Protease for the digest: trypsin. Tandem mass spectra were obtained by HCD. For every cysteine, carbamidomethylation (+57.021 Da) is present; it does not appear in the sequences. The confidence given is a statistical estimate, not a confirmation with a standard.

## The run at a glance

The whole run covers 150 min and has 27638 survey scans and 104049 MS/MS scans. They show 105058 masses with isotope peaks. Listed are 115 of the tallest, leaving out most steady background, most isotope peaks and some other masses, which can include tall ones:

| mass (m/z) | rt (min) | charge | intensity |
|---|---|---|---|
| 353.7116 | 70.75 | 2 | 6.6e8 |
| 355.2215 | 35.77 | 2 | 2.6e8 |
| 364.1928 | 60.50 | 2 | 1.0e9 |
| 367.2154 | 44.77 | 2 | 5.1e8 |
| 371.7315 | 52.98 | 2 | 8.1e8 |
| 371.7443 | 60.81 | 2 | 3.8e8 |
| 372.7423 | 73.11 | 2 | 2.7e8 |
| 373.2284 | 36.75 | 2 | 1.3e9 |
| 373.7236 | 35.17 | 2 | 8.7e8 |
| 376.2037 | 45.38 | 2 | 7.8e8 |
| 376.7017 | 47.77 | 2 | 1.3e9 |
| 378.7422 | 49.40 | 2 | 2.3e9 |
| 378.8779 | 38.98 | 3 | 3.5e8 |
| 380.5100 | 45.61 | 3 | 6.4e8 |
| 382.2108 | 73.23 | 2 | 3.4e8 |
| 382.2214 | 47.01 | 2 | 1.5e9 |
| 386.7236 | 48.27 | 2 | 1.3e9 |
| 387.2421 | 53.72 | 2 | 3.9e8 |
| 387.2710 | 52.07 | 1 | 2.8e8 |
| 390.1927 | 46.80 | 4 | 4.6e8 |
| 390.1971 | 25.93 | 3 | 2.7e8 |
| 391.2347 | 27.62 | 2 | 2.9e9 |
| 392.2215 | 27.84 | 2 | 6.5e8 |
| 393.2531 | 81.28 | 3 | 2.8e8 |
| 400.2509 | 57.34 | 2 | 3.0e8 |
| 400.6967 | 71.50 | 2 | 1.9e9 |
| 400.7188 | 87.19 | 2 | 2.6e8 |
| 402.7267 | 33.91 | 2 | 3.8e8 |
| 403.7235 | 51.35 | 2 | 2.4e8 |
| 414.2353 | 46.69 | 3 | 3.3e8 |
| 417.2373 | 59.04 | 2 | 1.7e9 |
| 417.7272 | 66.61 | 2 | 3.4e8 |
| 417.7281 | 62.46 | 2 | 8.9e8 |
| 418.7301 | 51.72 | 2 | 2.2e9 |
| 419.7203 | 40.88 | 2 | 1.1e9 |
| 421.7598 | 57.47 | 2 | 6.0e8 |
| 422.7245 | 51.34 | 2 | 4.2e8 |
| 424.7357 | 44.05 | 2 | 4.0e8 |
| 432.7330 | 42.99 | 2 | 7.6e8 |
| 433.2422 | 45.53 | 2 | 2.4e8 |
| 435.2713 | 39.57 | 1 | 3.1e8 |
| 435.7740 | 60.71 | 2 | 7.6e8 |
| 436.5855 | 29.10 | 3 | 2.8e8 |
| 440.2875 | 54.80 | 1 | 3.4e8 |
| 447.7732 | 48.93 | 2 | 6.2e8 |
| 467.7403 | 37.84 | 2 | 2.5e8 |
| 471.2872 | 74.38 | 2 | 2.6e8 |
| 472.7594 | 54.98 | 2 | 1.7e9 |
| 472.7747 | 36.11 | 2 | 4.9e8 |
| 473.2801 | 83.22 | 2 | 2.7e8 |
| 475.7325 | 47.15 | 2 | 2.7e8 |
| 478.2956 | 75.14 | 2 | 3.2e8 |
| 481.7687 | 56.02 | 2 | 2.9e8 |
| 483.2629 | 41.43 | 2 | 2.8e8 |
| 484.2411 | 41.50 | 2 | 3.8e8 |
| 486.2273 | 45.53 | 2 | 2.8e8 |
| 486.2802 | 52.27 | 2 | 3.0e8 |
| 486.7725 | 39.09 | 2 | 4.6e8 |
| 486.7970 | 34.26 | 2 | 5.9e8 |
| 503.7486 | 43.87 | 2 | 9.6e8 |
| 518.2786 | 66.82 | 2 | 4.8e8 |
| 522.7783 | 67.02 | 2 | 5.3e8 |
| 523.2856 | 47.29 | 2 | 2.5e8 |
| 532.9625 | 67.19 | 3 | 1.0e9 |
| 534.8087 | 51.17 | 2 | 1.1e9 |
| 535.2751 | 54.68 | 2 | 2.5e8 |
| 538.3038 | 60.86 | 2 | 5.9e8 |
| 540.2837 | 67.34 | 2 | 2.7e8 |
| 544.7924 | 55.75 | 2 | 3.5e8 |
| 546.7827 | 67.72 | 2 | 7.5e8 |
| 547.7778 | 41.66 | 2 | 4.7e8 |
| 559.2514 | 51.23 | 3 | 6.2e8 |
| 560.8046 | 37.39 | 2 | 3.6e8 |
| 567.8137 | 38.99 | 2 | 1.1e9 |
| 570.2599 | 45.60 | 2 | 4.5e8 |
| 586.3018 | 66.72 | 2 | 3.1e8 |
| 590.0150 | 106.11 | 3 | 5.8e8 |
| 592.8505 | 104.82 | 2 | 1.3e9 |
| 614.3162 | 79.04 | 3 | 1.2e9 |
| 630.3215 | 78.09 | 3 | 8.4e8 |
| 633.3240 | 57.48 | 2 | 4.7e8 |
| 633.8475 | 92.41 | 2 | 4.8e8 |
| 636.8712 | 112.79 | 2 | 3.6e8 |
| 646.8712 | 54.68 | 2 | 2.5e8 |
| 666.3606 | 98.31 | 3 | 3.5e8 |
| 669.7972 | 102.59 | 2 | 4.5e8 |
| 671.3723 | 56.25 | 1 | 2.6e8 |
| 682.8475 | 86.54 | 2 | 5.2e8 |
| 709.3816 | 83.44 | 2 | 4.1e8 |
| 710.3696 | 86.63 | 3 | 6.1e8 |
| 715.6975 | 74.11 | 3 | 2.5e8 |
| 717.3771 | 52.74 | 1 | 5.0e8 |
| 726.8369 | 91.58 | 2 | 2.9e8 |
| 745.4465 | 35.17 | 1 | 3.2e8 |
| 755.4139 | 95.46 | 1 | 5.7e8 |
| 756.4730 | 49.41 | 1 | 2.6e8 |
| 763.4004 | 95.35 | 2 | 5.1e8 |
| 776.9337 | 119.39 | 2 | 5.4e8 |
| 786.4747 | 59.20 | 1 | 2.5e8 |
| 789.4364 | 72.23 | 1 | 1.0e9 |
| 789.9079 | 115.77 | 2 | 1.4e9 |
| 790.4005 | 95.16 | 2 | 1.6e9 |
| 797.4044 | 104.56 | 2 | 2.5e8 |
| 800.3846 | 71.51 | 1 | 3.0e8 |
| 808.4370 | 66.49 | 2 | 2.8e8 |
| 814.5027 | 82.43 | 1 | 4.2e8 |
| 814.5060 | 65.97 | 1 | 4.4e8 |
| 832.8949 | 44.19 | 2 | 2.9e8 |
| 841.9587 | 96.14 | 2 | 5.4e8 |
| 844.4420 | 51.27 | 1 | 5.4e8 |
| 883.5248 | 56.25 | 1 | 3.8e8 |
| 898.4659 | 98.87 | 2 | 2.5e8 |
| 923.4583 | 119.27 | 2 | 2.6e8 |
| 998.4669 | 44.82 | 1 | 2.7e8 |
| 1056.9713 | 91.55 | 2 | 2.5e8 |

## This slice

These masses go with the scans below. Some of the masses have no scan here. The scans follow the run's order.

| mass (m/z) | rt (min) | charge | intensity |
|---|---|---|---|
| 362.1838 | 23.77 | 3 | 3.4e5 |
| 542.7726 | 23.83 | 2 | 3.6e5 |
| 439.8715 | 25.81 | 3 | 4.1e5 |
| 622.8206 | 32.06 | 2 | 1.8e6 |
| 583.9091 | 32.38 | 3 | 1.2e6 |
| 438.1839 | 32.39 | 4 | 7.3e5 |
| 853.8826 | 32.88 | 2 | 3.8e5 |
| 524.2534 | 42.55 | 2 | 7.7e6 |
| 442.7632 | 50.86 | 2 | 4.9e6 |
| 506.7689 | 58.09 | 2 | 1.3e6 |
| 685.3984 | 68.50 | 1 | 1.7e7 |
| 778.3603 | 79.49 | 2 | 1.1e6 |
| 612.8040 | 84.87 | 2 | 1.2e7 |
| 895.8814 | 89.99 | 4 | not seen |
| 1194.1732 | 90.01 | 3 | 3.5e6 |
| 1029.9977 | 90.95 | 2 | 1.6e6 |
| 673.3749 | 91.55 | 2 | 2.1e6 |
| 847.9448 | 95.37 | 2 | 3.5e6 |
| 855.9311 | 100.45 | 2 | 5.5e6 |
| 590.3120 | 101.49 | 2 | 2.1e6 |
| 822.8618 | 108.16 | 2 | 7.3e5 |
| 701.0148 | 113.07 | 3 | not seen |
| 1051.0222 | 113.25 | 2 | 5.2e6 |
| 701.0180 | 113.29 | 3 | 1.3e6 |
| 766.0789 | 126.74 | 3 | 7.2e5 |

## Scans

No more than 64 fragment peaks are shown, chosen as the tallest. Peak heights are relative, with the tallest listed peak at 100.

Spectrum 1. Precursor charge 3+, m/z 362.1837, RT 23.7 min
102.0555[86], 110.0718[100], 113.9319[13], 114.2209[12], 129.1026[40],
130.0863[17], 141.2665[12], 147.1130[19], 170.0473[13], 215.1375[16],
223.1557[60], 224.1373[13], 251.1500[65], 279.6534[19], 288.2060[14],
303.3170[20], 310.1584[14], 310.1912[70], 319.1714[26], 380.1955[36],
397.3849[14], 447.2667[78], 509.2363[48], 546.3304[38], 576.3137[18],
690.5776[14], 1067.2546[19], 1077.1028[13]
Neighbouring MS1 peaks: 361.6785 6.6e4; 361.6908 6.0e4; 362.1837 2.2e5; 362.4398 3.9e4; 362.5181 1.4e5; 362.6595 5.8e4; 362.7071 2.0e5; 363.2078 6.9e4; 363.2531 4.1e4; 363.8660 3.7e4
Best candidate: HIEEEGSRK
Chance of being right: 0.99
Alternative assignments: none found
Explained peaks:
imm E 102.0555
imm H 110.0718
y1-18 129.1026
y1-17 130.0863
y1 147.1130
a2 223.1557
y4^2 224.1373
b2 251.1500
y5-18^2 279.6534
b3 380.1955
y4 447.2667
b4 509.2363
y5 576.3137

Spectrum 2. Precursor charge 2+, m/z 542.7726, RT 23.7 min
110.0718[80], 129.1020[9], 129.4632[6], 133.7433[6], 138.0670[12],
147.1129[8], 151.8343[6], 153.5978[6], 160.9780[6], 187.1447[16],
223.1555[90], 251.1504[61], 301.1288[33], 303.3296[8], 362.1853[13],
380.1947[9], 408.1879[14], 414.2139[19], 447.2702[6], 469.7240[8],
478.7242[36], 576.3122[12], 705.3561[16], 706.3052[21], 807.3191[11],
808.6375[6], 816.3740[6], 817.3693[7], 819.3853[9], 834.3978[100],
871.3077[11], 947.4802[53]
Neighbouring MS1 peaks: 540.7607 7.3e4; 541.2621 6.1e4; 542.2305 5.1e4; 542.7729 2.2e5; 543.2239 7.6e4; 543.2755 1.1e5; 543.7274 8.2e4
Same neutral mass as scan 1, at another charge and at about the same time. Recurring here: that scan's b2, b3, y1, y4 and y5.
Best candidate: HIEEEGSRK
Chance of being right: 0.99
Alternative assignments: none found
Explained peaks:
imm H 110.0718
y1-18 129.1020
y1 147.1129
a2 223.1555
b2 251.1504
b3-18 362.1853
b3 380.1947
y4 447.2702
b8^2 469.7240
y5 576.3122
y6 705.3561
y7-18 816.3740
y7-17 817.3693
y7 834.3978
y8 947.4802

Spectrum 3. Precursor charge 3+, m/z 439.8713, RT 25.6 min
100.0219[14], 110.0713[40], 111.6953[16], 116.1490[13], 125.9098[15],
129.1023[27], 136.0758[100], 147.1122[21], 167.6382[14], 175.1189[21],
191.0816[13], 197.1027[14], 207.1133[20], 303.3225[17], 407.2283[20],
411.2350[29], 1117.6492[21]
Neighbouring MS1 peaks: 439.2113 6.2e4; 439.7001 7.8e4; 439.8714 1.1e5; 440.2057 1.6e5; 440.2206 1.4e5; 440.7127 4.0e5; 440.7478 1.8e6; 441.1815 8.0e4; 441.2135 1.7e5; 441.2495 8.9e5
Best candidate: unassigned

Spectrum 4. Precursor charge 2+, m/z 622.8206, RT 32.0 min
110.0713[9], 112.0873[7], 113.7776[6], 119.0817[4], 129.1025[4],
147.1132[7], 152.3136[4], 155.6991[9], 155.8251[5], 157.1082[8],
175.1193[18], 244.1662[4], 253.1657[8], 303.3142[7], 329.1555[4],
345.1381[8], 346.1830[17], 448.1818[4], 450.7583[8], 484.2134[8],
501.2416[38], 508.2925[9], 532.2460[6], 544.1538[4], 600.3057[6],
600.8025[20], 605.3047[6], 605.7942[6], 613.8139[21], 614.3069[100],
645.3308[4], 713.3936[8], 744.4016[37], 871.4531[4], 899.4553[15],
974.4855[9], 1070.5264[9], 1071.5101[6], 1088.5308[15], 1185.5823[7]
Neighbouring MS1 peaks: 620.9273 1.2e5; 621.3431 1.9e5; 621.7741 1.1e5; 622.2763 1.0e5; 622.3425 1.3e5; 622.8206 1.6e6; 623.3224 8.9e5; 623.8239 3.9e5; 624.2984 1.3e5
Best candidate: RTQDVLGENGR
Chance of being right: 0.99
Alternative assignments: none found
Explained peaks:
imm R-17 112.0873
y1-18 157.1082
y1 175.1193
y3-17 329.1555
internal-TQD 345.1381
y3 346.1830
b4-17 484.2134
b4 501.2416
y5 532.2460
b5 600.3057
precursor-18^2 613.8139
precursor-17^2 614.3069
y6 645.3308
b6 713.3936
y7 744.4016
b8 899.4553
b10 1070.5264
y10-17 1071.5101
y10 1088.5308

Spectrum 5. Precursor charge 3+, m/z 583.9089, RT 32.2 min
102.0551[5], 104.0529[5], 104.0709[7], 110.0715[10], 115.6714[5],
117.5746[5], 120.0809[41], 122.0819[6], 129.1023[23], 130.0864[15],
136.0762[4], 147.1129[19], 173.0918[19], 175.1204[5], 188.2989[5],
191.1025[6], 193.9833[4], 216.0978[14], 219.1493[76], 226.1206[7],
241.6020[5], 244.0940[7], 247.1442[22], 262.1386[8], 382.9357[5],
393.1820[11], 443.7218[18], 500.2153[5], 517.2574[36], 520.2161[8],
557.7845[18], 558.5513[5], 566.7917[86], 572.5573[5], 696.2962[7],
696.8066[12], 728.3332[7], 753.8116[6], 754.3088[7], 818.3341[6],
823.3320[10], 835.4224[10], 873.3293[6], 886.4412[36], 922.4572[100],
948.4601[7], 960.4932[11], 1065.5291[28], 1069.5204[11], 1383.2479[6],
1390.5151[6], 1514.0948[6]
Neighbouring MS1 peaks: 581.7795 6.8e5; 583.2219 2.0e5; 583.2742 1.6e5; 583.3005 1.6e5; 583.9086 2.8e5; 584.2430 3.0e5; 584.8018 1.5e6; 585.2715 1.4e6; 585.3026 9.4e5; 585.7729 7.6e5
Best candidate: NEDQRPHDYSDMDK
Chance of being right: 0.90
Alternative assignments: none found
Explained peaks:
imm E 102.0551
imm M 104.0529
imm H 110.0715
y1-18 129.1023
y1-17 130.0864
imm Y 136.0762
y1 147.1129
a2 216.0978
b2 244.0940
y2 262.1386
y3 393.1820
y11^2 696.2962
y12^2 753.8116
y12^2 iso1 754.3088
y13^2 818.3341
y7 873.3293

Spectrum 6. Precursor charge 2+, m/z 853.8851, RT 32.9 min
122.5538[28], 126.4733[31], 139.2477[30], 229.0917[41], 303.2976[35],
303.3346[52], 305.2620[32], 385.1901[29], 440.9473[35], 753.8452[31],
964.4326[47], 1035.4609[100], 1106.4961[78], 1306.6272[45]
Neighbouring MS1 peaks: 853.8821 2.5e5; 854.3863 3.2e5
Best candidate: NNGDSLAATNSNNSAEK
Chance of being right: 0.90
Alternative assignments: none found
Explained peaks:
b2 229.0917
y9 964.4326
y10 1035.4609
y11 1106.4961
y13 1306.6272

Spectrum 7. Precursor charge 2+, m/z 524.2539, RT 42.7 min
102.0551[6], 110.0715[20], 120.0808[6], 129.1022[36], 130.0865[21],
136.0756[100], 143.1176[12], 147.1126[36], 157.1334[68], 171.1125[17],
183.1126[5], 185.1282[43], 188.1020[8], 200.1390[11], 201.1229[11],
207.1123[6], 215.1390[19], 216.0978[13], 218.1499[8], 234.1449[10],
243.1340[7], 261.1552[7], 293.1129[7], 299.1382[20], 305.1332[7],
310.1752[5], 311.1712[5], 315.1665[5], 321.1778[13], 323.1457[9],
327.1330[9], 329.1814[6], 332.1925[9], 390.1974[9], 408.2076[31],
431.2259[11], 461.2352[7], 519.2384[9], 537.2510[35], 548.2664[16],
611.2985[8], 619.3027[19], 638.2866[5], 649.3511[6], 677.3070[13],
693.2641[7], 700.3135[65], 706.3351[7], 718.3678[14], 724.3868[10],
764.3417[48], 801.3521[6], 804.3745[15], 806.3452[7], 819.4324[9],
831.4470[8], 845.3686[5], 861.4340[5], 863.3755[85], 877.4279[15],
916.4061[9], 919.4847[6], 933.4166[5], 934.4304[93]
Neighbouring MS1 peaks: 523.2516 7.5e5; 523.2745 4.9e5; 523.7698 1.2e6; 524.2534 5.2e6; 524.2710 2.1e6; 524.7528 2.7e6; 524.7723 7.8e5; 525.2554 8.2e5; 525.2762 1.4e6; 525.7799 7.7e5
Best candidate: LAYYESSSK
Chance of being right: 0.99
Alternative assignments: none found
Explained peaks:
imm E 102.0551
y1-18 129.1022
y1-17 130.0865
imm Y 136.0756
y1 147.1126
a2 157.1334
b2 185.1282
y2 234.1449
internal-YE 293.1129
internal-YY-28 299.1382
y3 321.1778
internal-YY 327.1330
y4-18 390.1974
y4 408.2076
y5-18 519.2384
y5 537.2510
y6 700.3135
y7-18 845.3686
y7 863.3755
y8-18 916.4061

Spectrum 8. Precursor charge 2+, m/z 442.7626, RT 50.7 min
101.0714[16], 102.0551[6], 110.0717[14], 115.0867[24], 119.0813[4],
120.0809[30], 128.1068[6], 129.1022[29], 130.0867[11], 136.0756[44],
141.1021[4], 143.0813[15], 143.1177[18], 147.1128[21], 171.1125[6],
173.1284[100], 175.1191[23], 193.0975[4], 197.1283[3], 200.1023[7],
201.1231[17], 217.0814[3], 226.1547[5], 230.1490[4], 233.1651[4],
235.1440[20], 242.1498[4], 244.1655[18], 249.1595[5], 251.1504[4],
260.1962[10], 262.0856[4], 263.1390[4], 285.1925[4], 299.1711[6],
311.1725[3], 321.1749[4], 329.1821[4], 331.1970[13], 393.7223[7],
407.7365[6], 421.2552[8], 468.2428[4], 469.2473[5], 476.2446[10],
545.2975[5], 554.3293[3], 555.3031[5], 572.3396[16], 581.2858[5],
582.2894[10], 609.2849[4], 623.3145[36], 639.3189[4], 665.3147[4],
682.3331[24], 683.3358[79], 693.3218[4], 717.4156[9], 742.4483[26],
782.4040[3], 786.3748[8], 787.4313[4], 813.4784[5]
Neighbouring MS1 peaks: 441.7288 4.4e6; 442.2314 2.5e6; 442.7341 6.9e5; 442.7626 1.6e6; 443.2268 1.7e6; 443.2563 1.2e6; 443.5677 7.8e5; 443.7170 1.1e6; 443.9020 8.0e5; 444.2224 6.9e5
Best candidate: AAGIQLSPK
Chance of being right: 0.99
Alternative assignments: none found
Explained peaks:
imm Q 101.0714
a2 115.0867
y1-18 129.1022
y1-17 130.0867
b2 143.0813
y1 147.1128
b3 200.1023
y2-18 226.1547
internal-AGI 242.1498
y2 244.1655
internal-GIQ 299.1711
internal-QLS-18 311.1725
internal-QLS 329.1821
y3 331.1970
b6 554.3293
y5 572.3396
y7 742.4483
y8 813.4784

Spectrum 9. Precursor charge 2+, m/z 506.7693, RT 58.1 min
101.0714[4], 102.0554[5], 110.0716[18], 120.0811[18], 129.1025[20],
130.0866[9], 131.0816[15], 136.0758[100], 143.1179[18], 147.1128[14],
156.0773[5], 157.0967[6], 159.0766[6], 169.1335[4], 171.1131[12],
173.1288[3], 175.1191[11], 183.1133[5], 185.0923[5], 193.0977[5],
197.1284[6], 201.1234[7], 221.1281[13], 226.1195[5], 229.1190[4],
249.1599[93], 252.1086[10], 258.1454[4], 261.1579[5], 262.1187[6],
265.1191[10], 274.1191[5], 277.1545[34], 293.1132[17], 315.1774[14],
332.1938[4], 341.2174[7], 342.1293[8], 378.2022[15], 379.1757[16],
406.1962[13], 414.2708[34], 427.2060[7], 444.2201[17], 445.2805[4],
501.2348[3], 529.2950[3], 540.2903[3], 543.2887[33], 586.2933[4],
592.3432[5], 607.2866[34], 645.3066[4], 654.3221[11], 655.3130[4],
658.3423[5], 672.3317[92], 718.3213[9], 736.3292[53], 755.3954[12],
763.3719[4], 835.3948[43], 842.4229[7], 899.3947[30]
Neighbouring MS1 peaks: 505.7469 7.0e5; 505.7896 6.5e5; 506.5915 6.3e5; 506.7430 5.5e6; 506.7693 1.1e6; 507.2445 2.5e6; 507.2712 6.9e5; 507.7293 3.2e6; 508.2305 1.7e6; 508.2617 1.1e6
Best candidate: GLSPEDPGLK
Chance of being right: 0.90
Alternative assignments: none found
Explained peaks:
imm E 102.0554
y1-18 129.1025
y1-17 130.0866
a2 143.1179
y1 147.1128
b2 171.1131
b3 258.1454
y7^2 378.2022
y4 414.2708
y5 529.2950
y6 658.3423
y7 755.3954
y8 842.4229

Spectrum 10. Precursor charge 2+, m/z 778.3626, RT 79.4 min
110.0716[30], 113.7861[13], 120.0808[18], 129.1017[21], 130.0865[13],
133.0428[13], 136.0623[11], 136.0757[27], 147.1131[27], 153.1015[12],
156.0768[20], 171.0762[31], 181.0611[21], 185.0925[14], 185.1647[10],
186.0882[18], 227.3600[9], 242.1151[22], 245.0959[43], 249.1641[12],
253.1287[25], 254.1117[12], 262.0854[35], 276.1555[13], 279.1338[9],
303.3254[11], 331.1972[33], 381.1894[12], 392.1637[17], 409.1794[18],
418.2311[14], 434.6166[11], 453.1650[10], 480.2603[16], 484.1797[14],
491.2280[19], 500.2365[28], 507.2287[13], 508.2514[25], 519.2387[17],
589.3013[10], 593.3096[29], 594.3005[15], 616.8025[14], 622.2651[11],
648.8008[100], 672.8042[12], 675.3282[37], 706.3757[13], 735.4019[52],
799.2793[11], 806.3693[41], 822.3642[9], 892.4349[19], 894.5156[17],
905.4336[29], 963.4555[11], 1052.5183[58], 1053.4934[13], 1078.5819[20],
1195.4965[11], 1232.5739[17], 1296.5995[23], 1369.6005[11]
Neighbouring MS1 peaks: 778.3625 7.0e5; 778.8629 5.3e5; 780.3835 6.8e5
Best candidate: STAPM(ox)FVMGVNEEK
Chance of being right: 0.99
Alternative assignments: none found
Explained peaks:
imm F 120.0808
y1-18 129.1017
y1-17 130.0865
y1 147.1131
b2-18 171.0762
b3-18 242.1151
y2 276.1555
internal-PM(ox)F 392.1637
internal-PM(ox)FV 491.2280
y4 519.2387
y11-64^2 616.8025
y11^2 648.8008
y6 675.3282
y7 806.3693
y8 905.4336
y9 1052.5183
y11 1296.5995

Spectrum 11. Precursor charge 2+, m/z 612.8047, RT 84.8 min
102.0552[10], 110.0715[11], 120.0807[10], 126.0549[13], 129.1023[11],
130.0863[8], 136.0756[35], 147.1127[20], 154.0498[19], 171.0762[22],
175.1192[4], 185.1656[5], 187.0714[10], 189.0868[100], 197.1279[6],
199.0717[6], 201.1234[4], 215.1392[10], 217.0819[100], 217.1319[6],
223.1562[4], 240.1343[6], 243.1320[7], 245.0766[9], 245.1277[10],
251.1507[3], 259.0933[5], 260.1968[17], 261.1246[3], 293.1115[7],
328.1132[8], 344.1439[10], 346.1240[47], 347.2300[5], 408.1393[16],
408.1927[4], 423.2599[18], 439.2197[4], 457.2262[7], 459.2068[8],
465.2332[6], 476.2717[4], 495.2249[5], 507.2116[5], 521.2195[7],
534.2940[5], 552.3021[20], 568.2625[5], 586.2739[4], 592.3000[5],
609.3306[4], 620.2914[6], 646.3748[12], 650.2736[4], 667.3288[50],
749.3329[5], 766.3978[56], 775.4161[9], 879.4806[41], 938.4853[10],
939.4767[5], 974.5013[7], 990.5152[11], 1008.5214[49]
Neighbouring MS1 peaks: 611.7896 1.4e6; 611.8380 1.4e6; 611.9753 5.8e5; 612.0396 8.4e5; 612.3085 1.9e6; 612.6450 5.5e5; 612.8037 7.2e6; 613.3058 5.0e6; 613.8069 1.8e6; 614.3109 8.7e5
Best candidate: SEELVDEYLK
Chance of being right: 0.99
Alternative assignments: none found
Explained peaks:
imm E 102.0552
y1-18 129.1023
y1-17 130.0863
imm Y 136.0756
y1 147.1127
a2 189.0868
b2-18 199.0717
internal-EL-28 215.1392
b2 217.0819
internal-EL 243.1320
internal-DE 245.0766
internal-EE 259.0933
y2 260.1968
internal-EY 293.1115
b3-18 328.1132
internal-VDE 344.1439
b3 346.1240
internal-DEY 408.1393
y3 423.2599
internal-ELVD 457.2262
b4 459.2068
internal-VDEY 507.2116
internal-DEYL 521.2195
y4-18 534.2940
y4 552.3021
y5 667.3288
y6 766.3978
y7 879.4806
y8-18 990.5152
y8 1008.5214

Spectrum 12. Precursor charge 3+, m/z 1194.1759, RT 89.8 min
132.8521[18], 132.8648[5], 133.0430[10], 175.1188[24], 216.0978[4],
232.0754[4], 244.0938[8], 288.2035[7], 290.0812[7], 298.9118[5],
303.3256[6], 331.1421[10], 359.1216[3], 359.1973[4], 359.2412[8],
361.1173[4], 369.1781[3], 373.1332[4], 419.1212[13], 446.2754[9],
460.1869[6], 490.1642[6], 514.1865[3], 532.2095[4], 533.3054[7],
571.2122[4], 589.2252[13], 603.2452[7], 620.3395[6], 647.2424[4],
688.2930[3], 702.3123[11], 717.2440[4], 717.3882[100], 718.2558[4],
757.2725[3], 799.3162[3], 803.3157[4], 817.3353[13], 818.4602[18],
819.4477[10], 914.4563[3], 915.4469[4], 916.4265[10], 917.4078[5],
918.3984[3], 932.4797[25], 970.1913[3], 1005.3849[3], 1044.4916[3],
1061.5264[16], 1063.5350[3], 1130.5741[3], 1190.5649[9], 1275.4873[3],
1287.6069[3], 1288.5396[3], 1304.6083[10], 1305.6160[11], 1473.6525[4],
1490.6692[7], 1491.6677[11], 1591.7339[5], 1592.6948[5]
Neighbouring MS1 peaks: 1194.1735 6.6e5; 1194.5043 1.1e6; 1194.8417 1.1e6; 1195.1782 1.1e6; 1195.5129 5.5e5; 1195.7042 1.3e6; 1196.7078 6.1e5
Best candidate: VACEEIDVDDELNNEDETGENEENTPSSSAIR
Chance of being right: 0.99
Alternative assignments: none found
Explained peaks:
imm C(cam) 133.0430
y1 175.1188
internal-NT 216.0978
internal-AC 232.0754
internal-NE 244.0938
y2 288.2035
internal-CE 290.0812
b3 331.1421
internal-NED 359.1216
y7^2 359.1973
y3 359.2412
internal-ACE 361.1173
internal-ENE 373.1332
internal-CEE 419.1212
y4 446.2754
b4 460.1869
internal-ACEE 490.1642
internal-CEEI 532.2095
y5 533.3054
b5-18 571.2122
b5 589.2252
y6 620.3395
b6 702.3123
y7 717.3882
b7 817.3353
y9-18 914.4563
y9-17 915.4469
y17^2 918.3984
y9 932.4797
y10-17 1044.4916
y10 1061.5264
y11 1190.5649
b11 1275.4873
y12 1304.6083
y12 iso1 1305.6160
y14-17 1473.6525
y14 1490.6692
y14 iso1 1491.6677
y15 1591.7339

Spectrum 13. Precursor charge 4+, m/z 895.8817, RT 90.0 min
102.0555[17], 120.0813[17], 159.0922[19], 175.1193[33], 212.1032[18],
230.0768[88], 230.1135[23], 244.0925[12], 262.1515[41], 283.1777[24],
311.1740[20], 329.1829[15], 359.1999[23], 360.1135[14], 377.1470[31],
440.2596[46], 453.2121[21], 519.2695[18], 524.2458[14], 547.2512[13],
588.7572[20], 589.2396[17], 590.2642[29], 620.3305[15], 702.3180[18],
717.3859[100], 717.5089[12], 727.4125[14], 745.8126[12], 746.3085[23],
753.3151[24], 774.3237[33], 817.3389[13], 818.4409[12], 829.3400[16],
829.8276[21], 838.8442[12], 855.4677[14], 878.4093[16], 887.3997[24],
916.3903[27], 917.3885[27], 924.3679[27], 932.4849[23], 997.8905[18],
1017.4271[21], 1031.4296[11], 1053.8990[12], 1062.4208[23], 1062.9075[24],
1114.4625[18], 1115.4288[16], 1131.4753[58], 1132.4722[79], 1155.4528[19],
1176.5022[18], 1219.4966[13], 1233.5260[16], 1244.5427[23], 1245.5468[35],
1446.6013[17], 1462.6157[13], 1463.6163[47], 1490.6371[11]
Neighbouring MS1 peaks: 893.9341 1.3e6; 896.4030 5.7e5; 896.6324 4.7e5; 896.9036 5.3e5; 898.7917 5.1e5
The same neutral mass as scan 12, in a different charge state and at about the same time. The peaks in common include that scan's b5, b6, b7, y1, y6, y7, y7^2 and y9.
Best candidate: VACEEIDVDDELNNEDETGENEENTPSSSAIR
Chance of being right: 0.90
Alternative assignments: none found
Explained peaks:
imm E 102.0555
y1 175.1193
y7^2 359.1999
b5 589.2396
y6 620.3305
b6 702.3180
y7 717.3859
b7 817.3389
y8 818.4409
b8 916.3903
b8 iso1 917.3885
y9 932.4849
b9 1031.4296

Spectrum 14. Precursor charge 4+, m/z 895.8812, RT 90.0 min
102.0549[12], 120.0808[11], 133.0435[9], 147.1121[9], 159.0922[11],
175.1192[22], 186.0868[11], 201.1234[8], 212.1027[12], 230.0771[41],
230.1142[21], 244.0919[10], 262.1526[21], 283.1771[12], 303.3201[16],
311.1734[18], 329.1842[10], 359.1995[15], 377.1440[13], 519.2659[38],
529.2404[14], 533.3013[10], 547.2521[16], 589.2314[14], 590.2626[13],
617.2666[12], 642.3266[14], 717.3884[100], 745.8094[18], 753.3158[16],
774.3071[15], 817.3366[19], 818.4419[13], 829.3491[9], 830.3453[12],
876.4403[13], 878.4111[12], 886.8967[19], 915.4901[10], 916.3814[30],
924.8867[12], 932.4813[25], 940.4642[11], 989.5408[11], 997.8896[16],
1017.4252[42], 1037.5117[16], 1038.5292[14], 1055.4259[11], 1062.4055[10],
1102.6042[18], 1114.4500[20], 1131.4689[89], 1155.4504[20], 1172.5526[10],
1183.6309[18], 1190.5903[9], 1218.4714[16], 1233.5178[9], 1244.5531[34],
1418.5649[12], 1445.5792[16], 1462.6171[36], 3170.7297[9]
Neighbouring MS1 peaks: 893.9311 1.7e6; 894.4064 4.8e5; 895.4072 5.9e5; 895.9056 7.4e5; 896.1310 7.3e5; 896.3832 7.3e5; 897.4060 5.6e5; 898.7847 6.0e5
The same precursor as scan 13 and at about the same time. Shared peaks include scan 13's b5, b7, y1, y7, y7^2, y8 and y9.
Best candidate: VACEEIDVDDELNNEDETGENEENTPSSSAIR
Chance of being right: 0.60
Alternative assignments: none found
Explained peaks:
imm E 102.0549
imm C(cam) 133.0435
y1 175.1192
y7^2 359.1995
y5 533.3013
b5 589.2314
y7 717.3884
b7 817.3366
y8 818.4419
y9 932.4813
y11-18 1172.5526

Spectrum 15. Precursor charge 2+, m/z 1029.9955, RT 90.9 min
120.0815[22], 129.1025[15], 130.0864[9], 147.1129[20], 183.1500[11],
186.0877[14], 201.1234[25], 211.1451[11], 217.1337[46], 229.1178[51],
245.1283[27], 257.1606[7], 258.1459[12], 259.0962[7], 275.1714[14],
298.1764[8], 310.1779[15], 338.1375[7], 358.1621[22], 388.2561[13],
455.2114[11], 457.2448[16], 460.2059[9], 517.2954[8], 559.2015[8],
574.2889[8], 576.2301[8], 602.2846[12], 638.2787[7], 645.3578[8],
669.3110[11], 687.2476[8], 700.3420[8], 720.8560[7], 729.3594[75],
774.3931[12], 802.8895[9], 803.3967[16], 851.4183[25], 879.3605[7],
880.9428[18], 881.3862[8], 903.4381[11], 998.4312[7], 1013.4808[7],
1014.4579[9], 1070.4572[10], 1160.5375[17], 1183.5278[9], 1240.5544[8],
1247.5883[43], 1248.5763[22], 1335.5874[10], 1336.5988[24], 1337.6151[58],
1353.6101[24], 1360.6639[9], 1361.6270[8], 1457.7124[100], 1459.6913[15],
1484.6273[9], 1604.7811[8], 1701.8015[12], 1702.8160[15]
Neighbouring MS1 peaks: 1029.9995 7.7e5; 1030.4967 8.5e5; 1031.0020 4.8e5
Best candidate: VEEPFPLSEQEEQEIQK
Chance of being right: 0.99
Alternative assignments: none found
Explained peaks:
imm F 120.0815
y1-18 129.1025
y1-17 130.0864
y1 147.1129
internal-PL-28 183.1500
a2 201.1234
internal-PL 211.1451
internal-PF-28 217.1337
b2 229.1178
internal-PF 245.1283
y2-18 257.1606
y2-17 258.1459
y2 275.1714
internal-PLS 298.1764
b3 358.1621
y3 388.2561
b4 455.2114
y4 517.2954
a5 574.2889
b5 602.2846
y5 645.3578
y12-17^2 720.8560
y12^2 729.3594
y6 774.3931
y13^2 802.8895
y13^2 iso1 803.3967
y14^2 851.4183
y7 903.4381
y8-18 1013.4808
y8-17 1014.4579
y9 1160.5375
y10 1247.5883
y11 1360.6639
y12 1457.7124
y13 1604.7811
y14 1701.8015
y14 iso1 1702.8160

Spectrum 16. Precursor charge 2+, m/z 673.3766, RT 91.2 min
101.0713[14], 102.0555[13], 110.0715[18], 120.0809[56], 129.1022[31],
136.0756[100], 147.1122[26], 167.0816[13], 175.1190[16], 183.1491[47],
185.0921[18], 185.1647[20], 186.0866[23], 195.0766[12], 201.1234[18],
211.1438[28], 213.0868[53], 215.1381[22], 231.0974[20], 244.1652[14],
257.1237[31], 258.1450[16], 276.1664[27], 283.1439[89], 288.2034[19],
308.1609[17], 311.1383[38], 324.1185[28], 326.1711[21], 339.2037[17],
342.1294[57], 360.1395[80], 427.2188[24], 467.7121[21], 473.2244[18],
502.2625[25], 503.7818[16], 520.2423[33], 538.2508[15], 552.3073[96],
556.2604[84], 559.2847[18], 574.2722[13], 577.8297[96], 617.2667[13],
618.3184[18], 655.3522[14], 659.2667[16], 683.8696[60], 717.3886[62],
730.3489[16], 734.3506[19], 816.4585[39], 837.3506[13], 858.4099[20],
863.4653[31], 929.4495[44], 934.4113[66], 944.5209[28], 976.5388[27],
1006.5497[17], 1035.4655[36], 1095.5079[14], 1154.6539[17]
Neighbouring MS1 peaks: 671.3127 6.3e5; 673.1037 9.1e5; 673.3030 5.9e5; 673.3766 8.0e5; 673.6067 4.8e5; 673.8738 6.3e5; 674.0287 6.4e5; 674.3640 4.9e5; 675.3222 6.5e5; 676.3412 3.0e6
Best candidate: GQALLSAIYNAPK
Chance of being right: 0.75
Alternative assignments: none found
Explained peaks:
imm Q 101.0713
y1-18 129.1022
imm Y 136.0756
y1 147.1122
b2 186.0866
y2 244.1652
b3 257.1237
b6-18 552.3073
y8 863.4653
y9 976.5388

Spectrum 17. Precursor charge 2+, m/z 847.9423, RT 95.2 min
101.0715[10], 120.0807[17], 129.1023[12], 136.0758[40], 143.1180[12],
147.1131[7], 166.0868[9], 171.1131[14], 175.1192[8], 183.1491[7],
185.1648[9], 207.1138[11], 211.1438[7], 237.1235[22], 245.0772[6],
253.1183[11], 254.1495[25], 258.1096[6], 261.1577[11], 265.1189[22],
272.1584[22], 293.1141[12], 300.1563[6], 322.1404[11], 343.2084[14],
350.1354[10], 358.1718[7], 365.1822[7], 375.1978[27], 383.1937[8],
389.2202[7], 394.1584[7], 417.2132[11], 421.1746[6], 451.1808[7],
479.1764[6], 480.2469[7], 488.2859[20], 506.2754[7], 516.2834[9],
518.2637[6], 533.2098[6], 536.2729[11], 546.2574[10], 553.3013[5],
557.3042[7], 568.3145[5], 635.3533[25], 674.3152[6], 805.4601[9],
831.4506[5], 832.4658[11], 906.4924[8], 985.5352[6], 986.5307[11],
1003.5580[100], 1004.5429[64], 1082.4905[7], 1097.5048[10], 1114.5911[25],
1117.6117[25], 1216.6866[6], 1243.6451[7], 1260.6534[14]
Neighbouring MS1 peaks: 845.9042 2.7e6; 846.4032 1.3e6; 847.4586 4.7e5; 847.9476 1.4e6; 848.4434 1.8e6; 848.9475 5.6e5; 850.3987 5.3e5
Best candidate: GLTYEQPTGLFINNK
Chance of being right: 0.99
Alternative assignments: none found
Explained peaks:
imm Q 101.0715
imm F 120.0807
y1-18 129.1023
imm Y 136.0758
a2 143.1180
y1 147.1131
b2 171.1131
internal-TY-28 237.1235
b3-18 254.1495
internal-EQ 258.1096
y2 261.1577
internal-TY 265.1189
b3 272.1584
internal-YE 293.1141
y3-17 358.1718
y3 375.1978
internal-TYE 394.1584
b4-18 417.2132
internal-YEQ 421.1746
y4 488.2859
internal-PTGLF 516.2834
b5-18 546.2574
y10-18^2 557.3042
y5 635.3533
b6-18 674.3152
y7 805.4601
y8 906.4924
y9-18 985.5352
y9-17 986.5307
y9 1003.5580
y10-17 1114.5911
y11-17 1243.6451
y11 1260.6534

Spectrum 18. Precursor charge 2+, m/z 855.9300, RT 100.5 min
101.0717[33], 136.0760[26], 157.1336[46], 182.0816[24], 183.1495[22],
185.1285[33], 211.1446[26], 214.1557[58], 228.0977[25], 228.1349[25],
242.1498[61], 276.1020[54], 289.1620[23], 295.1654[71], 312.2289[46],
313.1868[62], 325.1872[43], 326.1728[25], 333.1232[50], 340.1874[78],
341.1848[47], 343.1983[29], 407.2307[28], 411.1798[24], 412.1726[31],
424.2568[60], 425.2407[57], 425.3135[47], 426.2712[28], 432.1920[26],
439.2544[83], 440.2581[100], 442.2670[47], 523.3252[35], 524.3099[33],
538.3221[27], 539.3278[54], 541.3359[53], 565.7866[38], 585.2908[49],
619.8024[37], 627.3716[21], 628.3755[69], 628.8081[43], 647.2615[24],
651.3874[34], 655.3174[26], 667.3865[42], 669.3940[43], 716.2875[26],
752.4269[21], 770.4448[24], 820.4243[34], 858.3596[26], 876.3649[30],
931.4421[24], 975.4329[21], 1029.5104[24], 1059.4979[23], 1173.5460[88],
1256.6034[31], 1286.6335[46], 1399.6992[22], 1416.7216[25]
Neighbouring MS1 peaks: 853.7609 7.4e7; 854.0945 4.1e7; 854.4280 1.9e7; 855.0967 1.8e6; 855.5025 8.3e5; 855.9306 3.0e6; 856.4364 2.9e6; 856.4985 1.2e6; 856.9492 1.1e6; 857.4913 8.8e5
Best candidate: QITVVGATSGDTGSAAIY
Chance of being right: 0.99
Alternative assignments: none found
Explained peaks:
a1 101.0717
imm Y 136.0760
y1 182.0816
a2 214.1557
internal-VGA 228.1349
b2 242.1498
y2 295.1654
b3-18 325.1872
b3-17 326.1728
b3 343.1983
b4-18 424.2568
b4-17 425.2407
b4 442.2670
b5-18 523.3252
b5-17 524.3099
b5 541.3359
b7-18 651.3874
b7 669.3940
b8-18 752.4269
b8 770.4448
b14-18 1256.6034

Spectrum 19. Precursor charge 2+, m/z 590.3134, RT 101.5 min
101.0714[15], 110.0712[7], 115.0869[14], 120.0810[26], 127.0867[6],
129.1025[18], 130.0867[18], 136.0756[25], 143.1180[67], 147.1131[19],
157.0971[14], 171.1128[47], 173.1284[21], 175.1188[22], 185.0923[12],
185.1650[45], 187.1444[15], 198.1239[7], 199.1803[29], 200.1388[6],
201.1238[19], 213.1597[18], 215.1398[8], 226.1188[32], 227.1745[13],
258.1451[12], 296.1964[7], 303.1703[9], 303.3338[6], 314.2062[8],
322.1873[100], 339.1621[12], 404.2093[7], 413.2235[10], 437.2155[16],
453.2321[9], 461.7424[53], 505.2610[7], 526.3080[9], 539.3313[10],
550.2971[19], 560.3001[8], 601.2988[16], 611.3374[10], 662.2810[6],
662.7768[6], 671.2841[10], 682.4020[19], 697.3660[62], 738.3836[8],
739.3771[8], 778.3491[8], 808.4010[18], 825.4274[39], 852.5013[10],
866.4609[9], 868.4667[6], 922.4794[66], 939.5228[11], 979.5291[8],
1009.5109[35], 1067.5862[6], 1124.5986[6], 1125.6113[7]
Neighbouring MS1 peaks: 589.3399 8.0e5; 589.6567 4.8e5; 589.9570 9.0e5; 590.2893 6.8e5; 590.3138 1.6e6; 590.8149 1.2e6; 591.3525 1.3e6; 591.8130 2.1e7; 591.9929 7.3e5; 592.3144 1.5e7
Best candidate: GISPQFLDFR
Chance of being right: 0.99
Alternative assignments: none found
Explained peaks:
imm Q 101.0714
imm F 120.0810
a2 143.1180
internal-SP-28 157.0971
b2 171.1128
internal-IS-28 173.1284
y1 175.1188
internal-SP 185.0923
internal-PQ-28 198.1239
internal-IS 201.1238
internal-PQ 226.1188
b3 258.1451
y2 322.1873
y6-18^2 404.2093
y3 437.2155
y7-17^2 453.2321
y7^2 461.7424
y8^2 505.2610
y4 550.2971
internal-PQFLD 601.2988
y5 697.3660
y6-17 808.4010
y6 825.4274
y7 922.4794
y8 1009.5109

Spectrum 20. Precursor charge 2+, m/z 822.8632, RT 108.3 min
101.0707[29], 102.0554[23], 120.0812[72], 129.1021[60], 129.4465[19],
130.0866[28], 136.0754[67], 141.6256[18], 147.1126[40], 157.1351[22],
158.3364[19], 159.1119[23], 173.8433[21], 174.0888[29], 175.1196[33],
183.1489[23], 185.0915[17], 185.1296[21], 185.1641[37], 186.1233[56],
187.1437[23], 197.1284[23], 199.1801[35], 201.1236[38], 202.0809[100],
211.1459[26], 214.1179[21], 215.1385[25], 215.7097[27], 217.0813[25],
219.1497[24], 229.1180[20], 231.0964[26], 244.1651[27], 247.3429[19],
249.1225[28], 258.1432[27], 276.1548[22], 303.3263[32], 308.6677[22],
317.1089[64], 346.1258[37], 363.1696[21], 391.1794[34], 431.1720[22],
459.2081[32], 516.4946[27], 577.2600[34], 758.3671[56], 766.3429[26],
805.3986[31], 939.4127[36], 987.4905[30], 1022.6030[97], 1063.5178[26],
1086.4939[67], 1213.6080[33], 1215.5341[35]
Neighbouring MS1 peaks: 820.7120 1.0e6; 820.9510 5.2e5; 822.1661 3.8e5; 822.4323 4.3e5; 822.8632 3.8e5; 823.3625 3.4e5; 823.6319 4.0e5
Best candidate: NSDLEFNTFWDEK
Chance of being right: 0.99
Alternative assignments: none found
Explained peaks:
imm E 102.0554
imm F 120.0812
y1-18 129.1021
y1-17 130.0866
y1 147.1126
a2 174.0888
b2 202.0809
y2-18 258.1432
y2 276.1548
b3 317.1089
y3 391.1794
y4 577.2600
y7 939.4127
y8 1086.4939
y9 1215.5341

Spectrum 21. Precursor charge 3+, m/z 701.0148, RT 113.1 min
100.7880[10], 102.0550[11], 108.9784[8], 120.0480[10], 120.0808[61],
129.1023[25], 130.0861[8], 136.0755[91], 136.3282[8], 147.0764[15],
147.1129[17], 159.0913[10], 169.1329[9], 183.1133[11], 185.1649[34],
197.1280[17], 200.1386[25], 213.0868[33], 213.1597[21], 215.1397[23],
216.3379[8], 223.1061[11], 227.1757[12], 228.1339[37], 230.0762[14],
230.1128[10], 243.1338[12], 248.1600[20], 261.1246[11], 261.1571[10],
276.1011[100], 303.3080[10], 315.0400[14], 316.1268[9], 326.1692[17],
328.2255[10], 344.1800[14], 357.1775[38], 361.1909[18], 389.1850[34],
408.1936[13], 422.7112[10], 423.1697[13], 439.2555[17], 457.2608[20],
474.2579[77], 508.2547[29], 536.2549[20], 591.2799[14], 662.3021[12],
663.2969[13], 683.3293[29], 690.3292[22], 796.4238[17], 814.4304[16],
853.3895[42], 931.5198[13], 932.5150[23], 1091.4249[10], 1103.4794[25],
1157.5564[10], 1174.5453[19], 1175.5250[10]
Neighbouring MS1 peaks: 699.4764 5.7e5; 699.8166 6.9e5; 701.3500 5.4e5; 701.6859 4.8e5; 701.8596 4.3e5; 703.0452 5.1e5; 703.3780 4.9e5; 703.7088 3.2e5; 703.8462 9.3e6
Best candidate: INDTVGTLIASYYTDPETK
Chance of being right: 0.99
Alternative assignments: none found
Explained peaks:
imm E 102.0550
y1-18 129.1023
y1-17 130.0861
imm Y 136.0755
y1 147.1129
a2 200.1386
b2 228.1339
y2 248.1600
internal-TLI 328.2255
y4 474.2579
b7-18 683.3293
y6 690.3292
b8-18 796.4238
b8 814.4304
y7 853.3895
y9 1103.4794

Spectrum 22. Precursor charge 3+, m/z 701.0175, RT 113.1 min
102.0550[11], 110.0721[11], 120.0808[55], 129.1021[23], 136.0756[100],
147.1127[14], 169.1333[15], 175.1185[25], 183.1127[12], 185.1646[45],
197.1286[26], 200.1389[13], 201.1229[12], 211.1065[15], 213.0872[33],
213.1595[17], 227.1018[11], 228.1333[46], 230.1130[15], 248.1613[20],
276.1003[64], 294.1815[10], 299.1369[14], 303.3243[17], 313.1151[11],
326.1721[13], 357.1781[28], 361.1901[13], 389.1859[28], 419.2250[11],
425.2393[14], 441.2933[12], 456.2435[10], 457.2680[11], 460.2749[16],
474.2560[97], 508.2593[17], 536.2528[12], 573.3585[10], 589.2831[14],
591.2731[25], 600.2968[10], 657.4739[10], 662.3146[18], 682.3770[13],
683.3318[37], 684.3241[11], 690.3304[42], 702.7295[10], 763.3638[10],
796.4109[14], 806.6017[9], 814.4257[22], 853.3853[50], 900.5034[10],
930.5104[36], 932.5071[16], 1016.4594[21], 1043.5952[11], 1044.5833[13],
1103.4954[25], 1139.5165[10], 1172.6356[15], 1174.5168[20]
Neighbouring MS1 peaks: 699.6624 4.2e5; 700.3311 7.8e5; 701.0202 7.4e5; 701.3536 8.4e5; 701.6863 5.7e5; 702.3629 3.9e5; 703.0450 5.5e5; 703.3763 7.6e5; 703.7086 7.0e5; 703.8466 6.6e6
The same precursor as scan 21 and at about the same time. The peaks in common include that scan's b2, b8, y1, y2, y4, y6, y7 and y9.
Best candidate: INDTVGTLIASYYTDPETK
Chance of being right: 0.99
Alternative assignments: none found
Explained peaks:
imm E 102.0550
y1-18 129.1021
imm Y 136.0756
y1 147.1127
internal-TV-18 183.1127
a2 200.1389
internal-TV 201.1229
b2-17 211.1065
internal-DP 213.0872
internal-PE 227.1018
b2 228.1333
y2 248.1613
y4-18 456.2435
y4 474.2560
y5 589.2831
b6 600.2968
b7-18 683.3318
b7-17 684.3241
y6 690.3304
b8-18 796.4109
b8 814.4257
y7 853.3853
y8 1016.4594
y9 1103.4954
y10 1174.5168

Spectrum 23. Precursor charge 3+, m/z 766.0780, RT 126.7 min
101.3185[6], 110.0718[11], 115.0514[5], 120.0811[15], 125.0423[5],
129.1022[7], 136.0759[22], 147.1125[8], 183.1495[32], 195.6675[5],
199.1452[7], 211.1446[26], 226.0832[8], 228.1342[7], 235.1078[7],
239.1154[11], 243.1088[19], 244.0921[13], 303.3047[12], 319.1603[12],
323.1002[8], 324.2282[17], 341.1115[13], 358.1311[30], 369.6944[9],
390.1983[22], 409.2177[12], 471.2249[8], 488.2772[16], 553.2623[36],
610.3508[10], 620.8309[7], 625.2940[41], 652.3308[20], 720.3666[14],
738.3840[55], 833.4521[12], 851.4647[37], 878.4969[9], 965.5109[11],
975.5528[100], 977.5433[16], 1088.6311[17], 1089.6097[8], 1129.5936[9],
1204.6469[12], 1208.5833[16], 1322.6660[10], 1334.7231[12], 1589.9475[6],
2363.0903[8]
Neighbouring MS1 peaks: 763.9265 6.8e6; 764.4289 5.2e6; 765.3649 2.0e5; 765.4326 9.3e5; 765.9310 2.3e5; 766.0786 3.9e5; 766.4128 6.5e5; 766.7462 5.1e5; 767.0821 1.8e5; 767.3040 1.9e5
Best candidate: HTAVTDLLNQDLPILVYAGDK
Chance of being right: 0.99
Alternative assignments: none found
Explained peaks:
imm H 110.0718
y1-18 129.1022
imm Y 136.0759
y1 147.1125
internal-LP-28 183.1495
internal-LP 211.1446
internal-LN 228.1342
internal-YA 235.1078
b2 239.1154
internal-NQ 243.1088
internal-QD 244.0921
y3 319.1603
internal-LPI 324.2282
b7^2 369.6944
y4 390.1983
b4 409.2177
y9^2 488.2772
y5 553.2623
b6 625.2940
y6 652.3308
b7-18 720.3666
b7 738.3840
b8-18 833.4521
b8 851.4647
y8 878.4969
b9 965.5109
y9 975.5528
y10 1088.6311
b11 1208.5833

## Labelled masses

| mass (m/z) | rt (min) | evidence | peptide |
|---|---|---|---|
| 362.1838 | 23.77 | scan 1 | HIEEEGSRK |
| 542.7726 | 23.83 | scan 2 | HIEEEGSRK |
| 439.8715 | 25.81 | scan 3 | not assigned |
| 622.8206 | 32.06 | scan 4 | RTQDVLGENGR |
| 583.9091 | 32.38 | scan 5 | NEDQRPHDYSDMDK |
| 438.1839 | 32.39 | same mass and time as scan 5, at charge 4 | NEDQRPHDYSDMDK |
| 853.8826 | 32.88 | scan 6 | NNGDSLAATNSNNSAEK |
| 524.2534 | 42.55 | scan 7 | LAYYESSSK |
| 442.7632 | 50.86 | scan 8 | AAGIQLSPK |
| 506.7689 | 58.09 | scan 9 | GLSPEDPGLK |
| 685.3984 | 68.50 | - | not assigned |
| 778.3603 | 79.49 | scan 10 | STAPM(ox)FVMGVNEEK |
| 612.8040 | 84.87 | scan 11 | SEELVDEYLK |
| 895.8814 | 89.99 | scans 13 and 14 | VACEEIDVDDELNNEDETGENEENTPSSSAIR |
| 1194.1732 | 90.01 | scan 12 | VACEEIDVDDELNNEDETGENEENTPSSSAIR |
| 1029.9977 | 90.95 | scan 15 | VEEPFPLSEQEEQEIQK |
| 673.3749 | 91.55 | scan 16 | GQALLSAIYNAPK (uncertain) |
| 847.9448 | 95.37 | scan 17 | GLTYEQPTGLFINNK |
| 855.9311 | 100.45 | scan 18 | QITVVGATSGDTGSAAIY |
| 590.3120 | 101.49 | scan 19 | GISPQFLDFR |
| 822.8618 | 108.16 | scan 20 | NSDLEFNTFWDEK |
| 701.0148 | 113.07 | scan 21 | INDTVGTLIASYYTDPETK |
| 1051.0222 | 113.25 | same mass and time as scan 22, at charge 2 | INDTVGTLIASYYTDPETK |
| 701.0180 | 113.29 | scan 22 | INDTVGTLIASYYTDPETK |
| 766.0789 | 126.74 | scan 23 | HTAVTDLLNQDLPILVYAGDK |